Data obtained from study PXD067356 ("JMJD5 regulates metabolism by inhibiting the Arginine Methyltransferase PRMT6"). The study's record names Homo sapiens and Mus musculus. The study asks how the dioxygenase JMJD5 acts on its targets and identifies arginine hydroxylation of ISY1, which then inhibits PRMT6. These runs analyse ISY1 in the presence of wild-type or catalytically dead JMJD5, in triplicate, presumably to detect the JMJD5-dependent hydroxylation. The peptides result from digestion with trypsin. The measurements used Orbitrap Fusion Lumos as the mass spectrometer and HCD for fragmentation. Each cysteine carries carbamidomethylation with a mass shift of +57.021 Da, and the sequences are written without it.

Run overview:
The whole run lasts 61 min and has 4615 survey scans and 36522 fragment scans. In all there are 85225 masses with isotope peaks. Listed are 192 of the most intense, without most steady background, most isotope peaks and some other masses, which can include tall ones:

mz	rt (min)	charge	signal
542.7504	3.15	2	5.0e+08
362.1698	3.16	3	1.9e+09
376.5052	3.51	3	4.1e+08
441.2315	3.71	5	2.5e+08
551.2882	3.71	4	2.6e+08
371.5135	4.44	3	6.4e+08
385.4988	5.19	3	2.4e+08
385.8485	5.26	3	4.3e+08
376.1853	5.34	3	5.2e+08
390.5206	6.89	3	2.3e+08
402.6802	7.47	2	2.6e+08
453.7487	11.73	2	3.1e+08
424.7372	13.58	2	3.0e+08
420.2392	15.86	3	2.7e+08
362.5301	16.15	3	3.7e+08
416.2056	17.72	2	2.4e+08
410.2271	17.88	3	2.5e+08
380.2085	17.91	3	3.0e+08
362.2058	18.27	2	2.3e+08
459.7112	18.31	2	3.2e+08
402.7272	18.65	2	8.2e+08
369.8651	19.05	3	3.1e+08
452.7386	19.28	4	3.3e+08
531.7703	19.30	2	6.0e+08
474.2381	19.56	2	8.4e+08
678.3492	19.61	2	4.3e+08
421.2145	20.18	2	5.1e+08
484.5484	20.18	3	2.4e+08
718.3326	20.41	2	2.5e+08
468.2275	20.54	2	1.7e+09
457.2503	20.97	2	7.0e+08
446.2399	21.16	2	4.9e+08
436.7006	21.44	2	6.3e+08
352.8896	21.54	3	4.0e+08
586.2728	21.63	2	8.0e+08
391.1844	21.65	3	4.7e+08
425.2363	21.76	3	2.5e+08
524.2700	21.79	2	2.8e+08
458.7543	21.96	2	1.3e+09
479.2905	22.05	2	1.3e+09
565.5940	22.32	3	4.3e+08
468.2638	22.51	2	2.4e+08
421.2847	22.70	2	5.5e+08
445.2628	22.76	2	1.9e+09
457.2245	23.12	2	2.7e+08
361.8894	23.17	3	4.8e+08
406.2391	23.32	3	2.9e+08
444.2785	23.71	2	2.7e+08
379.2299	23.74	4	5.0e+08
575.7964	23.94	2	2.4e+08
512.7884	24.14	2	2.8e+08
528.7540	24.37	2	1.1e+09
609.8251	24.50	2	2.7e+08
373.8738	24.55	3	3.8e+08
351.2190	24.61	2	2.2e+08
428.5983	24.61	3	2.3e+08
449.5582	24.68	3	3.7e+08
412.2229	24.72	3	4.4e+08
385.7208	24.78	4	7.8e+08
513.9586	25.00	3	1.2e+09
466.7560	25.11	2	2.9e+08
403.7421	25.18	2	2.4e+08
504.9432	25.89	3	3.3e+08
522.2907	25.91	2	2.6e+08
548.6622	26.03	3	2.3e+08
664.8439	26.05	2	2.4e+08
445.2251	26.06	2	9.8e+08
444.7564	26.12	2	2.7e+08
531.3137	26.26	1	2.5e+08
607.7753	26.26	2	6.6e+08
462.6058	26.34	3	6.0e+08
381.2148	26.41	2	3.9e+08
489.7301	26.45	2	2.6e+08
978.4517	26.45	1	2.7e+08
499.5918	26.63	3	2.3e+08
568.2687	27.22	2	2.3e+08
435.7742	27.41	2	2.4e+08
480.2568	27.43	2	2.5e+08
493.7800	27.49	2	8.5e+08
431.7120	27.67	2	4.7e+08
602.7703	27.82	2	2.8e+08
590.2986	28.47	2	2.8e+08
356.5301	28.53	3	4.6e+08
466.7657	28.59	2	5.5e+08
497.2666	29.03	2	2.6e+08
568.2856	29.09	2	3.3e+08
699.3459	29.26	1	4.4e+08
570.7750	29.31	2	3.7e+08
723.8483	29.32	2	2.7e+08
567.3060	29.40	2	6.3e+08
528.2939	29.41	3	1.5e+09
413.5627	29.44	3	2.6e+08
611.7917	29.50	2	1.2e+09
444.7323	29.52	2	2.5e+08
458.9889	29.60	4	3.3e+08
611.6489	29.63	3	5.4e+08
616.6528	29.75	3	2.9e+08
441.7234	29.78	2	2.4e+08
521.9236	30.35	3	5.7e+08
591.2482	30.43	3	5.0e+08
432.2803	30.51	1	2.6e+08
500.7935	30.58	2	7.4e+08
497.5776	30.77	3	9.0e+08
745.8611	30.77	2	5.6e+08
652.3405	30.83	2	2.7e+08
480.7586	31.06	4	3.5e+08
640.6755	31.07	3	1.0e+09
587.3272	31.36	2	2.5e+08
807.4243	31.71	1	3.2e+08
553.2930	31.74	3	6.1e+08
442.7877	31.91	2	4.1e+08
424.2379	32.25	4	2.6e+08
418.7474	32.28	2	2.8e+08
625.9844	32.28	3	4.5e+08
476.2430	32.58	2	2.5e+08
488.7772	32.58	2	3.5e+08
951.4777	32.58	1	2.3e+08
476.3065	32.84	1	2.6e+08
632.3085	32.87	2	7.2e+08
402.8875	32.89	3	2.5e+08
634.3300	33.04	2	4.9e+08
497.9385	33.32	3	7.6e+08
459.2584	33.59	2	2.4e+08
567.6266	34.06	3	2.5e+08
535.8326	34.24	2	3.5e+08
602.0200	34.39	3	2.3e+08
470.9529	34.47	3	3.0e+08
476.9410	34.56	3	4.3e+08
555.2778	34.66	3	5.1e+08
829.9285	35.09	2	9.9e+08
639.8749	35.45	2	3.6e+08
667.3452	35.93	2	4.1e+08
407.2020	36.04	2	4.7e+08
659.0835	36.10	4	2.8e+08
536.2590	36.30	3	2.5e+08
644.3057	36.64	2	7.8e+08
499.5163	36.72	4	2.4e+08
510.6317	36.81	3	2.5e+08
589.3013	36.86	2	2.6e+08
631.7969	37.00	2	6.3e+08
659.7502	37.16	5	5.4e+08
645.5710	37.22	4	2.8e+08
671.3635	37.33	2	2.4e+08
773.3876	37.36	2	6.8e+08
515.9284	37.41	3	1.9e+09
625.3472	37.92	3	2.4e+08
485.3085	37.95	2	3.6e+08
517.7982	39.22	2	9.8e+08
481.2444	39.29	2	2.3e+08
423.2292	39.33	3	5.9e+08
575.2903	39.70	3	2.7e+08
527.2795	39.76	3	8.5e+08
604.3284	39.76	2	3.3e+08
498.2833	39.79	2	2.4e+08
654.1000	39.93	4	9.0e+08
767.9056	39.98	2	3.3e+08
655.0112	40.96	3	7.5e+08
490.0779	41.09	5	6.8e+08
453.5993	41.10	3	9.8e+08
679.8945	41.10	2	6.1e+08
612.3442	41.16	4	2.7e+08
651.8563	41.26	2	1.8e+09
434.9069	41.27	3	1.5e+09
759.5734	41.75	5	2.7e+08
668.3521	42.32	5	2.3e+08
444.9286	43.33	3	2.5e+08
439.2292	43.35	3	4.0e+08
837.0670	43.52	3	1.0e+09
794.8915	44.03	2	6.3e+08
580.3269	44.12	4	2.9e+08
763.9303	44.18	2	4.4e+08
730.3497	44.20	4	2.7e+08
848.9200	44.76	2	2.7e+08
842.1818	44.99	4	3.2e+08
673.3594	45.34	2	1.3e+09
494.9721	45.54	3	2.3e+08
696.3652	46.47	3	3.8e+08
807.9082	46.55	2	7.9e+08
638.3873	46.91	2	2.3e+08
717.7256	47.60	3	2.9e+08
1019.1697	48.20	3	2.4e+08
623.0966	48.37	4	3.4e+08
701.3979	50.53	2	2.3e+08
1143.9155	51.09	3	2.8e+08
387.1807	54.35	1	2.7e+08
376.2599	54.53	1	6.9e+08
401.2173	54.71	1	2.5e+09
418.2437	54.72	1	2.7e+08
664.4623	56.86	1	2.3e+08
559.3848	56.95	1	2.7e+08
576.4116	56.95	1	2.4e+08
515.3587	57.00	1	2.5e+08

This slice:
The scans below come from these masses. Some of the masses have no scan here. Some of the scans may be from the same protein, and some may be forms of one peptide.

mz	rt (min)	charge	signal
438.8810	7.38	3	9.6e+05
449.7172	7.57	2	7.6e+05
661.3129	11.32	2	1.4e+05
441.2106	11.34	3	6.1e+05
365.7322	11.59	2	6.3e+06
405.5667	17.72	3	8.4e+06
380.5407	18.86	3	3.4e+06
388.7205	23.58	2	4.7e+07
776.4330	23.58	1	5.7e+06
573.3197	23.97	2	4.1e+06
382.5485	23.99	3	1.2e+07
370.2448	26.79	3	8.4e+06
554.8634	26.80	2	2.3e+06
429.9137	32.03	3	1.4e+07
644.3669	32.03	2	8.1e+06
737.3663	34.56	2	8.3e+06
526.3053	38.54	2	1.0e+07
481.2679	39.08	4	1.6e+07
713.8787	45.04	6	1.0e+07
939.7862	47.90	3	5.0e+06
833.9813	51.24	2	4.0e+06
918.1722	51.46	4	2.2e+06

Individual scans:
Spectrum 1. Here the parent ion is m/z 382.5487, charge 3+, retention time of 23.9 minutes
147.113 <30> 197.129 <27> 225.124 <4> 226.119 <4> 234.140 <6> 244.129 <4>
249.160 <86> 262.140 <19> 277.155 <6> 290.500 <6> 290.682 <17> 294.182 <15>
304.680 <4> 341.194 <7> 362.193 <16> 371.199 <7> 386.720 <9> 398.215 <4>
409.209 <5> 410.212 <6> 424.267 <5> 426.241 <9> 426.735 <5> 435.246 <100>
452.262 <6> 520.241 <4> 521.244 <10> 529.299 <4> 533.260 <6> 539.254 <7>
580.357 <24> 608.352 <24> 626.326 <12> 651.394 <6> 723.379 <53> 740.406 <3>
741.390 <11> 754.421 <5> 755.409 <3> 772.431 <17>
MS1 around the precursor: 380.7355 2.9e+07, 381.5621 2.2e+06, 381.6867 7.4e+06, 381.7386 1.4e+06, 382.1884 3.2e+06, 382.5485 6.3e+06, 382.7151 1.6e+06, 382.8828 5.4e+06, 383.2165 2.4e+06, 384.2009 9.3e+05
Peak identities: 147.113 is y1 | 262.140 is y2 | 529.299 is y5 | 772.431 is y7 | 386.720 is y7²⁺ | 435.246 is y8²⁺ | 290.500 is y8³⁺ | 277.155 is b2 | 244.129 is y2-H2O | 754.421 is y7-H2O | 755.409 is y7-NH3 | 426.241 is y8-H2O²⁺ | 426.735 is y8-NH3²⁺ | 249.160 is a2 | 341.194 is int. PSR | 398.215 is int. PSRG | 424.267 is int. RGPL | 608.352 is int. PSRGPL
ID: YIPSRGPLDK 99%
Protein: Large ribosomal subunit protein uL16 (RPL10, P27635)

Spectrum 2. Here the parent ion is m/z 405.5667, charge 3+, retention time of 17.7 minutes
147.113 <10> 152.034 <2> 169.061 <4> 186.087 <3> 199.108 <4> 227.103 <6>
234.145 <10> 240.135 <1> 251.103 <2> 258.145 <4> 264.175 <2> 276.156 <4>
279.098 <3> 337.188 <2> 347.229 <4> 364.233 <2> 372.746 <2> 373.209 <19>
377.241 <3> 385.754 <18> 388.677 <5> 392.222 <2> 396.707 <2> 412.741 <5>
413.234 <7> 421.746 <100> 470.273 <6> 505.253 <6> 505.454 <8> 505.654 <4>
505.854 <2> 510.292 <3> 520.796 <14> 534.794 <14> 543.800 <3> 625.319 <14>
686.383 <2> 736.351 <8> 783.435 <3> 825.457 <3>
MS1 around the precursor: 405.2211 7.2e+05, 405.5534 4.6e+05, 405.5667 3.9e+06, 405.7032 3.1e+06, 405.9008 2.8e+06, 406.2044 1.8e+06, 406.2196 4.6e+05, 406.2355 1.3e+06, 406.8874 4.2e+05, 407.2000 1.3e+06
Peak identities: 147.113 is y1 | 276.156 is y2 | 373.209 is y3 | 264.175 is b4²⁺ | 364.233 is b6²⁺ | 421.746 is b7²⁺ | 470.273 is b8²⁺ | 534.794 is b9²⁺ | 258.145 is y2-H2O | 520.796 is y9-H2O²⁺ | 825.457 is b7-NH3 | 412.741 is b7-H2O²⁺ | 413.234 is b7-NH3²⁺ | 199.108 is int. PE-CO | 227.103 is int. PE
ID: RLTRISDPEK 99%
Protein: ATP-dependent RNA helicase DHX8 (DHX8, Q14562)

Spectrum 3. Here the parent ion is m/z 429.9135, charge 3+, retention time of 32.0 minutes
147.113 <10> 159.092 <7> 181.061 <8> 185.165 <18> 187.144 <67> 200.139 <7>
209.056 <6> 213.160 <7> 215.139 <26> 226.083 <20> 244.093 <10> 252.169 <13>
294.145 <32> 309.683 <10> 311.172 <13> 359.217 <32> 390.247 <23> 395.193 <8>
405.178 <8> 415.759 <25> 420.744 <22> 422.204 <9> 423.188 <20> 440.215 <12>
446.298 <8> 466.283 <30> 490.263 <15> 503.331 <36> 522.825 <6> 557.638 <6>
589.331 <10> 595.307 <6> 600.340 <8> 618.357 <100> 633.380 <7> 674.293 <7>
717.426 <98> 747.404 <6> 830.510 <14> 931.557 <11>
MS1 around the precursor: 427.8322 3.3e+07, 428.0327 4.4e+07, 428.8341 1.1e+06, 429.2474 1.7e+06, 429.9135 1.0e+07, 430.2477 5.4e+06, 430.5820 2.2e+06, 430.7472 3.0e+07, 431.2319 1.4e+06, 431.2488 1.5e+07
Peak identities: 147.113 is y1 | 390.247 is y3 | 503.331 is y4 | 252.169 is y4²⁺ | 618.357 is y5 | 309.683 is y5²⁺ | 717.426 is y6 | 359.217 is y6²⁺ | 830.510 is y7 | 415.759 is y7²⁺ | 931.557 is y8 | 466.283 is y8²⁺ | 522.825 is y9²⁺ | 244.093 is b2 | 226.083 is b2-H2O | 440.215 is b4-H2O | 185.165 is int. IV-CO | 187.144 is int. IT-CO | 213.160 is int. IV | 215.139 is int. IT
ID: ENITIVDISRK 99%
Protein: Transmembrane protein 126A (TMEM126A, Q9H061)

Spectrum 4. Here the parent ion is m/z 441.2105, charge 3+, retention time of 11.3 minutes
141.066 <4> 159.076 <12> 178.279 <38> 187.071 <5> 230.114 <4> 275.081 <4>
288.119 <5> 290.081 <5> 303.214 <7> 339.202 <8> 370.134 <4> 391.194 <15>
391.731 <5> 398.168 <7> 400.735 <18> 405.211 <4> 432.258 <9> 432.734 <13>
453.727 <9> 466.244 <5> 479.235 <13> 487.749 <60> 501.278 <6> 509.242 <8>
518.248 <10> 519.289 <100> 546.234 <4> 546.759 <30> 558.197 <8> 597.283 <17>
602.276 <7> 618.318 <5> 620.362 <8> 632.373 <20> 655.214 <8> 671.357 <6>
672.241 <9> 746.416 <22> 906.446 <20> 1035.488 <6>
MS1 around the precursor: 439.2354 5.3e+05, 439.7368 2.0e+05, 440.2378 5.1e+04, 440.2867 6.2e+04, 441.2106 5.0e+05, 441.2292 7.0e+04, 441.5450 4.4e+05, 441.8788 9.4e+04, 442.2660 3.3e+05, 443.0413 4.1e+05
Peak identities: 303.214 is y2 | 432.258 is y3 | 519.289 is y4 | 632.373 is y5 | 746.416 is y6 | 906.446 is y7 | 453.727 is y7²⁺ | 1035.488 is y8 | 518.248 is y8²⁺ | 546.759 is y9²⁺ | 597.283 is y10²⁺ | 230.114 is b3 | 501.278 is y4-H2O | 509.242 is y8-H2O²⁺ | 398.168 is b5-H2O | 558.197 is b6-H2O | 672.241 is b7-H2O | 141.066 is int. TG-H2O | 159.076 is int. TG | 187.071 is int. GE | 275.081 is int. CN | 288.119 is int. TGE | 290.081 is int. EC
ID: GATGECNISERK 99%
Protein: BTB/POZ domain-containing protein KCTD3 (KCTD3, Q9Y597)

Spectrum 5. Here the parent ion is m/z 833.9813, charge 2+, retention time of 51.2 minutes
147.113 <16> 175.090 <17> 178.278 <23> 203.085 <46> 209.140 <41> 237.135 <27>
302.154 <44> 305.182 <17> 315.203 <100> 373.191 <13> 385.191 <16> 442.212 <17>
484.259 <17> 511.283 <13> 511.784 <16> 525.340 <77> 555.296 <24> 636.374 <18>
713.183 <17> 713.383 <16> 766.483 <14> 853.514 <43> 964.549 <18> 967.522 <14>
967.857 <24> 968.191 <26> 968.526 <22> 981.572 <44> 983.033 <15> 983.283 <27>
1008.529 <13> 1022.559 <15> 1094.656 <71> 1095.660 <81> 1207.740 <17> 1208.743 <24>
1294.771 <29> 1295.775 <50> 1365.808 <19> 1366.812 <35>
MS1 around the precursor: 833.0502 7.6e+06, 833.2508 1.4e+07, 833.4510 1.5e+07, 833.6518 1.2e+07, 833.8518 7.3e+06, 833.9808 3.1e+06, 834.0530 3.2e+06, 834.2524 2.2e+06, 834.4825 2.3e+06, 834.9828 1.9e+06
Peak identities: 147.113 is y1 | 315.203 is y3 | 525.340 is y5 | 766.483 is y7 | 853.514 is y8 | 981.572 is y9 | 1094.656 is y10 | 1207.740 is y11 | 1294.771 is y12 | 1365.808 is y13 | 203.085 is b2 | 302.154 is b3 | 373.191 is b4 | 636.374 is y6-NH3 | 964.549 is y9-NH3 | 442.212 is b5-H2O | 555.296 is b6-H2O | 175.090 is a2 | 1095.660 is y10 13C | 1208.743 is y11 13C
ID: MAVASILQSLQPLPAK 98%
Protein: Actin filament-associated protein 1-like 1 (AFAP1L1, Q8TED9)

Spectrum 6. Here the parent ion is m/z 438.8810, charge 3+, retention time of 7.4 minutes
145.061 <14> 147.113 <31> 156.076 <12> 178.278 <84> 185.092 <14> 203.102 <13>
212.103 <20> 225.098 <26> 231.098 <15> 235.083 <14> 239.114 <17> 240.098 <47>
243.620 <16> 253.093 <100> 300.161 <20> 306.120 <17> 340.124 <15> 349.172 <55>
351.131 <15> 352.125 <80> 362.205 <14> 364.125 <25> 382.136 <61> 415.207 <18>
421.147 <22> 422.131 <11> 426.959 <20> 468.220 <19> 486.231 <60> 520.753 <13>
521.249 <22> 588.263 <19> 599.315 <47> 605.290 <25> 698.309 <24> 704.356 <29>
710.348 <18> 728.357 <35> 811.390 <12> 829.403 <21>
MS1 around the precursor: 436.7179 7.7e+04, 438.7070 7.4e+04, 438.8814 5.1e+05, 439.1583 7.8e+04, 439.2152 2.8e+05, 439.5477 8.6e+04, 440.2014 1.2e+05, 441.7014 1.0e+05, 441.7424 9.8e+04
Peak identities: 147.113 is y1 | 349.172 is y3 | 243.620 is y4²⁺ | 599.315 is y5 | 300.161 is y5²⁺ | 728.357 is y6 | 415.207 is y7²⁺ | 486.231 is b4 | 829.403 is b7 | 710.348 is y6-H2O | 520.753 is y9-H2O²⁺ | 521.249 is y9-NH3²⁺ | 239.114 is b2-H2O | 240.098 is b2-NH3 | 468.220 is b4-H2O | 698.309 is b6-H2O | 811.390 is b7-H2O | 185.092 is int. TT-H2O | 203.102 is int. TT | 225.098 is int. HS | 231.098 is int. TE | 340.124 is int. HSD
ID: QQQTTEIHSDK 99%
Protein: Tubulin polyglutamylase TTLL5 (TTLL5, Q6EMB2)

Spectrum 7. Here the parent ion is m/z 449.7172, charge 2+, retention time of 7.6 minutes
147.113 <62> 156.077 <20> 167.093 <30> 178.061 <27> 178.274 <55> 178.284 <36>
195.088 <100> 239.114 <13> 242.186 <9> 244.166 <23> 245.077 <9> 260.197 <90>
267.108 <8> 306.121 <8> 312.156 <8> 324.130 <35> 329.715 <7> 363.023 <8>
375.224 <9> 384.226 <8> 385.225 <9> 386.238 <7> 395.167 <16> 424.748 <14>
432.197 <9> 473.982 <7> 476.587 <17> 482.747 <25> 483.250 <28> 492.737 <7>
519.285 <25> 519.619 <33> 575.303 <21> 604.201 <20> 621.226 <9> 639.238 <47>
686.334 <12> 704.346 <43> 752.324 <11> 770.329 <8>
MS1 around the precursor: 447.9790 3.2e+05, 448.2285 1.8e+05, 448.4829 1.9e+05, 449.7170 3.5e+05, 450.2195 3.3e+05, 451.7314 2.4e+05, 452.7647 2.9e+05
Peak identities: 147.113 is y1 | 260.197 is y2 | 375.224 is y3 | 575.303 is y5 | 704.346 is y6 | 195.088 is b2 | 324.130 is b3 | 395.167 is b4 | 639.238 is b6 | 752.324 is b7 | 242.186 is y2-H2O | 686.334 is y6-H2O | 306.121 is b3-H2O | 621.226 is b6-H2O | 167.093 is a2 | 239.114 is int. HE-CO | 245.077 is int. ED | 267.108 is int. HE
ID: GHEAEDLK 99%
Protein: TIMELESS-interacting protein (TIPIN, Q9BVW5)

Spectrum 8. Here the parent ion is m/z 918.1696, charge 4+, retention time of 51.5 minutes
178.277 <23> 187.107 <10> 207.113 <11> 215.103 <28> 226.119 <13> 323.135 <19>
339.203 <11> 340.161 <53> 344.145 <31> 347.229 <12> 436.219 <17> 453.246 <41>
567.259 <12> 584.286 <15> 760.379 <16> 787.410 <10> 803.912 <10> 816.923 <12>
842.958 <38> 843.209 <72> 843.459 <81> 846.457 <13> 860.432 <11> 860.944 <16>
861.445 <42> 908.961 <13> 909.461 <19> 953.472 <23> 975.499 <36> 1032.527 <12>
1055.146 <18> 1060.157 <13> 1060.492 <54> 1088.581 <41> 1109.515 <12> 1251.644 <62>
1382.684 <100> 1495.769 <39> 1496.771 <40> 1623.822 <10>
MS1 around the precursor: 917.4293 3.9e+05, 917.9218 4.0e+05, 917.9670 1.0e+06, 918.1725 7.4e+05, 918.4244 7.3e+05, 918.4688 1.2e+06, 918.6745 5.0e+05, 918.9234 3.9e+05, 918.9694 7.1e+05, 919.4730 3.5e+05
Peak identities: 1032.527 is y9 | 760.379 is y14²⁺ | 816.923 is y15²⁺ | 1060.492 is y28³⁺ | 1109.515 is y29³⁺ | 215.103 is b2 | 344.145 is b3 | 1060.157 is b28³⁺ | 187.107 is a2
ID: VDEFPLCGHMVSDEYEQ(deam)LSSEALEAARICANK 25%; else VDEFPLCGHMVSDEYEQLSSEALEAARICANK selected as M+1 25%
Protein: Large ribosomal subunit protein uL16 (RPL10, P27635) (or a close relative), if the peptide is right

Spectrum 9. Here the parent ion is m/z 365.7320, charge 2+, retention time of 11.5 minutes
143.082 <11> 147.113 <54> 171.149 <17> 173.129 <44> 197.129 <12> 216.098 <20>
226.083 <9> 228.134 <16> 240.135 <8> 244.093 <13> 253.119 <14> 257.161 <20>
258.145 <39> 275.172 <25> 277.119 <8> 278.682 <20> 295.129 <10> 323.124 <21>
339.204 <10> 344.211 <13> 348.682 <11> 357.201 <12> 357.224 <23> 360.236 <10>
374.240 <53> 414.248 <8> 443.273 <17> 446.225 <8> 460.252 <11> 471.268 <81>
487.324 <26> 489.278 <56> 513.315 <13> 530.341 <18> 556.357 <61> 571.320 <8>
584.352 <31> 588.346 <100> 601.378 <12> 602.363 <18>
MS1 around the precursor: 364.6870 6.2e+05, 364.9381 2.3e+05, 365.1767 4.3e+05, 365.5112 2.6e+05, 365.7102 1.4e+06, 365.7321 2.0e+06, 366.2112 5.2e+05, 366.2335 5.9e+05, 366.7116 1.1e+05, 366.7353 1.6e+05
Peak identities: no ion series assigned
ID: unknown

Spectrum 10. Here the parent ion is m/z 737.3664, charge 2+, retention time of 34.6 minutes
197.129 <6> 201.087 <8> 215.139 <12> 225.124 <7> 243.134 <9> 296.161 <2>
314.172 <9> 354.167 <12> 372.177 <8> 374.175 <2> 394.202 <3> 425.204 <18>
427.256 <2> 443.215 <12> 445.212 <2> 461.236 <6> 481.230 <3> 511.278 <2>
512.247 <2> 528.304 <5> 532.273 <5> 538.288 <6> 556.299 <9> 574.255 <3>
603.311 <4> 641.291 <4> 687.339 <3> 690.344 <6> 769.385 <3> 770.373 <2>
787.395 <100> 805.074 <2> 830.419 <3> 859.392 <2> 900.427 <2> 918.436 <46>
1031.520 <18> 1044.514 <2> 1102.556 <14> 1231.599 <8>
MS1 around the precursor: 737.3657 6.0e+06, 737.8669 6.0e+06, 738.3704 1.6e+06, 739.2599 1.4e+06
Peak identities: 461.236 is y4 | 532.273 is y5 | 603.311 is y6 | 690.344 is y7 | 787.395 is y8 | 394.202 is y8²⁺ | 918.436 is y9 | 1031.520 is y10 | 1102.556 is y11 | 1231.599 is y12 | 243.134 is b2 | 372.177 is b3 | 443.215 is b4 | 556.299 is b5 | 687.339 is b6 | 769.385 is y8-H2O | 770.373 is y8-NH3 | 900.427 is y9-H2O | 225.124 is b2-H2O | 354.167 is b3-H2O | 425.204 is b4-H2O | 538.288 is b5-H2O | 215.139 is a2 | 528.304 is a5 | 201.087 is int. EA | 296.161 is int. LEA-H2O | 314.172 is int. LEA | 427.256 is int. LEAL | 445.212 is int. EALM | 512.247 is int. PSAAGQ
ID: ELEALMPSAAGQEK 99%
Protein: ATP-dependent RNA helicase DHX8 (DHX8, Q14562)

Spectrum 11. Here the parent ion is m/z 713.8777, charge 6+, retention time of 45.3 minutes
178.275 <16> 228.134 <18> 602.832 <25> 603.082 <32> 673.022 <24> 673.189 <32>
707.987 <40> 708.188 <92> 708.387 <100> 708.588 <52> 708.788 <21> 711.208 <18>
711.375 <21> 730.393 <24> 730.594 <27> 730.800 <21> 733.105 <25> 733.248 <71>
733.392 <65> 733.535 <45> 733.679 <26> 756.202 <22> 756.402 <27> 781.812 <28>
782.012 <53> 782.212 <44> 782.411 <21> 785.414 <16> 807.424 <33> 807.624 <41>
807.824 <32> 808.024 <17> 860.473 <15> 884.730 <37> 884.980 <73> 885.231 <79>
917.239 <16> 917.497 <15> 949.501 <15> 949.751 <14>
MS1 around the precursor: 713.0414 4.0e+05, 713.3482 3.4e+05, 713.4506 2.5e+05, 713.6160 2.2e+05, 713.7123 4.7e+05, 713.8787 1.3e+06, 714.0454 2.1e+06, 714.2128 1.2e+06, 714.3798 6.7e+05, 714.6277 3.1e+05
Peak identities: no ion series assigned
ID: not identified

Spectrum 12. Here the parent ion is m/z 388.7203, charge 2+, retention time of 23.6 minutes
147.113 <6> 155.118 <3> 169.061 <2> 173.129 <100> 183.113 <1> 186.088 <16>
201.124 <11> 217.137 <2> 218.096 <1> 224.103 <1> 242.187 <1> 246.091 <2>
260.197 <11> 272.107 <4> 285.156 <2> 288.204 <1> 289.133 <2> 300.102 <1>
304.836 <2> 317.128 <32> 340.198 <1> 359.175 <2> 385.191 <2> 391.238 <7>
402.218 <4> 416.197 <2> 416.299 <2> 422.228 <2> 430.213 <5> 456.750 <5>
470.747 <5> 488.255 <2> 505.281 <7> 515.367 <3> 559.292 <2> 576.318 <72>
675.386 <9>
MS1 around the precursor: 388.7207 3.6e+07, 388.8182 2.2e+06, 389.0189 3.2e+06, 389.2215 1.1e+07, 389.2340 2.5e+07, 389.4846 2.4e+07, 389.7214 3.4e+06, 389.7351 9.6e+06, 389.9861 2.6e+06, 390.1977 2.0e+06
Peak identities: 147.113 is y1 | 260.197 is y2 | 391.238 is y3 | 505.281 is y4 | 576.318 is y5 | 675.386 is y6 | 201.124 is b2 | 242.187 is y2-H2O | 488.255 is y4-NH3 | 559.292 is y5-NH3 | 183.113 is b2-H2O | 173.129 is a2 | 186.088 is int. AN | 218.096 is int. NM-CO | 246.091 is int. NM | 285.156 is int. VAN | 317.128 is int. ANM | 359.175 is int. NMI | 416.197 is int. VANM | 430.213 is int. ANMI
ID: TVANMIK 99%
Protein: S-phase kinase-associated protein 1 (SKP1, P63208)

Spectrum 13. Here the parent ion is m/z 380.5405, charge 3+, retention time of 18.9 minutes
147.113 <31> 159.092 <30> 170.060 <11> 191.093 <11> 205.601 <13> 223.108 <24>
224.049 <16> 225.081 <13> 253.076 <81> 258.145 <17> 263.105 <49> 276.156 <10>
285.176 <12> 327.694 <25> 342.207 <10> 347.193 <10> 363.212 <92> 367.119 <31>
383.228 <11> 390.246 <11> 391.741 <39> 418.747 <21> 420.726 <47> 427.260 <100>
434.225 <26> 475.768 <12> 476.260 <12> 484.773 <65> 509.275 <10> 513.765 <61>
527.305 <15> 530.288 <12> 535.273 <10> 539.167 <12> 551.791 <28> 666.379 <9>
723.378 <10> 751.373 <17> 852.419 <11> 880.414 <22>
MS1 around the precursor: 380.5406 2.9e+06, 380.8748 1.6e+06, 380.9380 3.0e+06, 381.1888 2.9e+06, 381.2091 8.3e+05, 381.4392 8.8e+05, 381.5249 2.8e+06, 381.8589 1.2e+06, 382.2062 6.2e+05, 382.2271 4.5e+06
Peak identities: 147.113 is y1 | 276.156 is y2 | 347.193 is y3 | 434.225 is y4 | 535.273 is y5 | 513.765 is y9²⁺ | 258.145 is y2-H2O
ID: LSRFTTSAEK 99%
Protein: Tubulin polyglutamylase TTLL5 (TTLL5, Q6EMB2)

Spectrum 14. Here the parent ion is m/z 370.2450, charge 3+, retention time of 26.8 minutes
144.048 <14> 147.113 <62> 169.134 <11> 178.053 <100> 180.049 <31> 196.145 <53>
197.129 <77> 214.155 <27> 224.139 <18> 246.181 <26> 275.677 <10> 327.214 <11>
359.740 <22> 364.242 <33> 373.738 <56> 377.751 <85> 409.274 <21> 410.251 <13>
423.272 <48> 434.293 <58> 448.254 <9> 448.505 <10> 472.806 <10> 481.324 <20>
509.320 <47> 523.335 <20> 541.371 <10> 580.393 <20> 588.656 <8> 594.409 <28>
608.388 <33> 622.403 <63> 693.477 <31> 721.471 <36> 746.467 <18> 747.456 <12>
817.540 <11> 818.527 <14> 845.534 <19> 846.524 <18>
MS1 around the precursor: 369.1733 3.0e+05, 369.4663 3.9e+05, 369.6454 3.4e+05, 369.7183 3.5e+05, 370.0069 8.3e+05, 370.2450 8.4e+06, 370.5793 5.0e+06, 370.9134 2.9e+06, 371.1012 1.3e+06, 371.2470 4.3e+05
Peak identities: 147.113 is y1 | 246.181 is y2 | 541.371 is y5 | 377.751 is y7²⁺ | 434.293 is y8²⁺ | 224.139 is b2-H2O | 275.677 is b5-H2O²⁺ | 746.467 is b7-H2O | 747.456 is b7-NH3 | 373.738 is b7-H2O²⁺ | 845.534 is b8-H2O | 846.524 is b8-NH3 | 423.272 is b8-H2O²⁺ | 472.806 is b9-H2O²⁺ | 214.155 is a2 | 364.242 is parent-H2O³⁺ | 169.134 is int. PV-CO | 197.129 is int. PV | 327.214 is int. IGR | 410.251 is int. GRPV
ID: QIIGRPVVVK 99%
Protein: U6 snRNA-associated Sm-like protein LSm6 (LSM6, P62312)

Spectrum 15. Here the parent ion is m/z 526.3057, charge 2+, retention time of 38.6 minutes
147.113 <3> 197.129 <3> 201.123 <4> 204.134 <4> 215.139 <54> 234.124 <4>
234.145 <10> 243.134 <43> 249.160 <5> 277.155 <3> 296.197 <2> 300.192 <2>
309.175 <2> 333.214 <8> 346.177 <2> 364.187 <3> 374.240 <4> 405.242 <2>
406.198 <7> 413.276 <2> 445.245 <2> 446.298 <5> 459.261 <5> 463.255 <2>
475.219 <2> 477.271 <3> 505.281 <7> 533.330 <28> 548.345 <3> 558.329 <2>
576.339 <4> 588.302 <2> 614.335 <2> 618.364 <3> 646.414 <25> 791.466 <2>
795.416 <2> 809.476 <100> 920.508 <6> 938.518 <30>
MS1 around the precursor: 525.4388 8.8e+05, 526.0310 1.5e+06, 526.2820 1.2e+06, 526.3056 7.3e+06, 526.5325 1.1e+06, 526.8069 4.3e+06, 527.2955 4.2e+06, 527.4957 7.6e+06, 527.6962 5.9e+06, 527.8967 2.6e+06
Peak identities: 147.113 is y1 | 234.145 is y2 | 333.214 is y3 | 446.298 is y4 | 533.330 is y5 | 646.414 is y6 | 809.476 is y7 | 405.242 is y7²⁺ | 938.518 is y8 | 243.134 is b2 | 406.198 is b3 | 791.466 is y7-H2O | 920.508 is y8-H2O | 588.302 is b5-H2O | 215.139 is a2 | 201.123 is int. LS | 249.160 is int. YL-CO | 277.155 is int. YL | 300.192 is int. SLV | 346.177 is int. YLS-H2O | 364.187 is int. YLS | 413.276 is int. LSLV | 477.271 is int. YLSL
ID: LEYLSLVSK 99%
Protein: ATP-dependent RNA helicase DHX8 (DHX8, Q14562)

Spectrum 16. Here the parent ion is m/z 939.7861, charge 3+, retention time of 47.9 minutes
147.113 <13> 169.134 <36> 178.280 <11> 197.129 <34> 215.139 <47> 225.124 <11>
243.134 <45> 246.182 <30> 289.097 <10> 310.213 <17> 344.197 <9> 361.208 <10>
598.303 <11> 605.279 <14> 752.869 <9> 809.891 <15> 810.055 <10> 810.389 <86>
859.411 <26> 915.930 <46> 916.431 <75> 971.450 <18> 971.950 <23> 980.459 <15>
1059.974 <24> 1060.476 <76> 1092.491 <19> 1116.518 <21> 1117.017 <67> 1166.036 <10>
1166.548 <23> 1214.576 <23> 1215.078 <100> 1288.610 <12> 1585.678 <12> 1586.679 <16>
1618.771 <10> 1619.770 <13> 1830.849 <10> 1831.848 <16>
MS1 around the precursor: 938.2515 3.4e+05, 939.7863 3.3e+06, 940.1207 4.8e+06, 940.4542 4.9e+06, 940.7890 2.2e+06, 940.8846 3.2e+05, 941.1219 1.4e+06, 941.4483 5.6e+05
Peak identities: 147.113 is y1 | 246.182 is y2 | 361.208 is y3 | 605.279 is y5 | 752.869 is y13²⁺ | 1618.771 is y14 | 809.891 is y14²⁺ | 1830.849 is y16 | 915.930 is y16²⁺ | 1059.974 is y18²⁺ | 1116.518 is y19²⁺ | 1214.576 is y21²⁺ | 810.055 is y21³⁺ | 243.134 is b2 | 971.450 is y17-NH3²⁺ | 225.124 is b2-H2O | 215.139 is a2 | 310.213 is int. PVL | 344.197 is int. FPV | 598.303 is int. PVLCQ | 916.431 is y16²⁺ 13C | 971.950 is y17-NH3²⁺ 13C | 1619.770 is y14 13C | 1831.848 is y16 13C
ID: ELFPVLCQPDNPSVRTMLDEDDVK 99%
Protein: ATP-dependent RNA helicase DHX8 (DHX8, Q14562)

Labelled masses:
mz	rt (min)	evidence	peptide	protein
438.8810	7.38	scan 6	QQQTTEIHSDK	TTLL5
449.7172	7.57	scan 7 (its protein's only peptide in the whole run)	GHEAEDLK	TIPIN (rests on one peptide)
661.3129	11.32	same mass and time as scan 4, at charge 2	GATGECNISERK	KCTD3
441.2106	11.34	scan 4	GATGECNISERK	KCTD3
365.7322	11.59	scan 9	unknown	-
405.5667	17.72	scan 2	RLTRISDPEK	DHX8
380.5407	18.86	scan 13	LSRFTTSAEK	TTLL5
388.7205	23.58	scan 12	TVANMIK	SKP1
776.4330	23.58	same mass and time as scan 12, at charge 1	TVANMIK	SKP1
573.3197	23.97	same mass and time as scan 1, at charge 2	YIPSRGPLDK	RPL10
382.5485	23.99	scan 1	YIPSRGPLDK	RPL10
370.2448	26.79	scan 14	QIIGRPVVVK	LSM6
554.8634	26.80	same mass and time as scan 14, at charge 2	QIIGRPVVVK	LSM6
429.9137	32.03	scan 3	ENITIVDISRK	TMEM126A
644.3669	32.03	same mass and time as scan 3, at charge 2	ENITIVDISRK	TMEM126A
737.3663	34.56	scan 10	ELEALMPSAAGQEK	DHX8
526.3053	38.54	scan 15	LEYLSLVSK	DHX8
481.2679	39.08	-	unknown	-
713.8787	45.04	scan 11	unknown	-
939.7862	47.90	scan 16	ELFPVLCQPDNPSVRTMLDEDDVK	DHX8
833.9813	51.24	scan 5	MAVASILQSLQPLPAK	AFAP1L1
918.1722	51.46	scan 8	VDEFPLCGHMVSDEYEQ(deam)LSSEALEAARICANK (only a guess)	RPL10 (or a close relative), if the peptide is right

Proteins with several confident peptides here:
- Scans 2, 10, 15 and 16: 4 peptides of ATP-dependent RNA helicase DHX8 (DHX8, Q14562). These scans cover residues 25-33, 117-140, 148-161 and 390-399 of its 1220 residues.
- Scans 6 and 13: 2 peptides of Tubulin polyglutamylase TTLL5 (TTLL5, Q6EMB2). These scans cover residues 855-875 of its 1281 residues.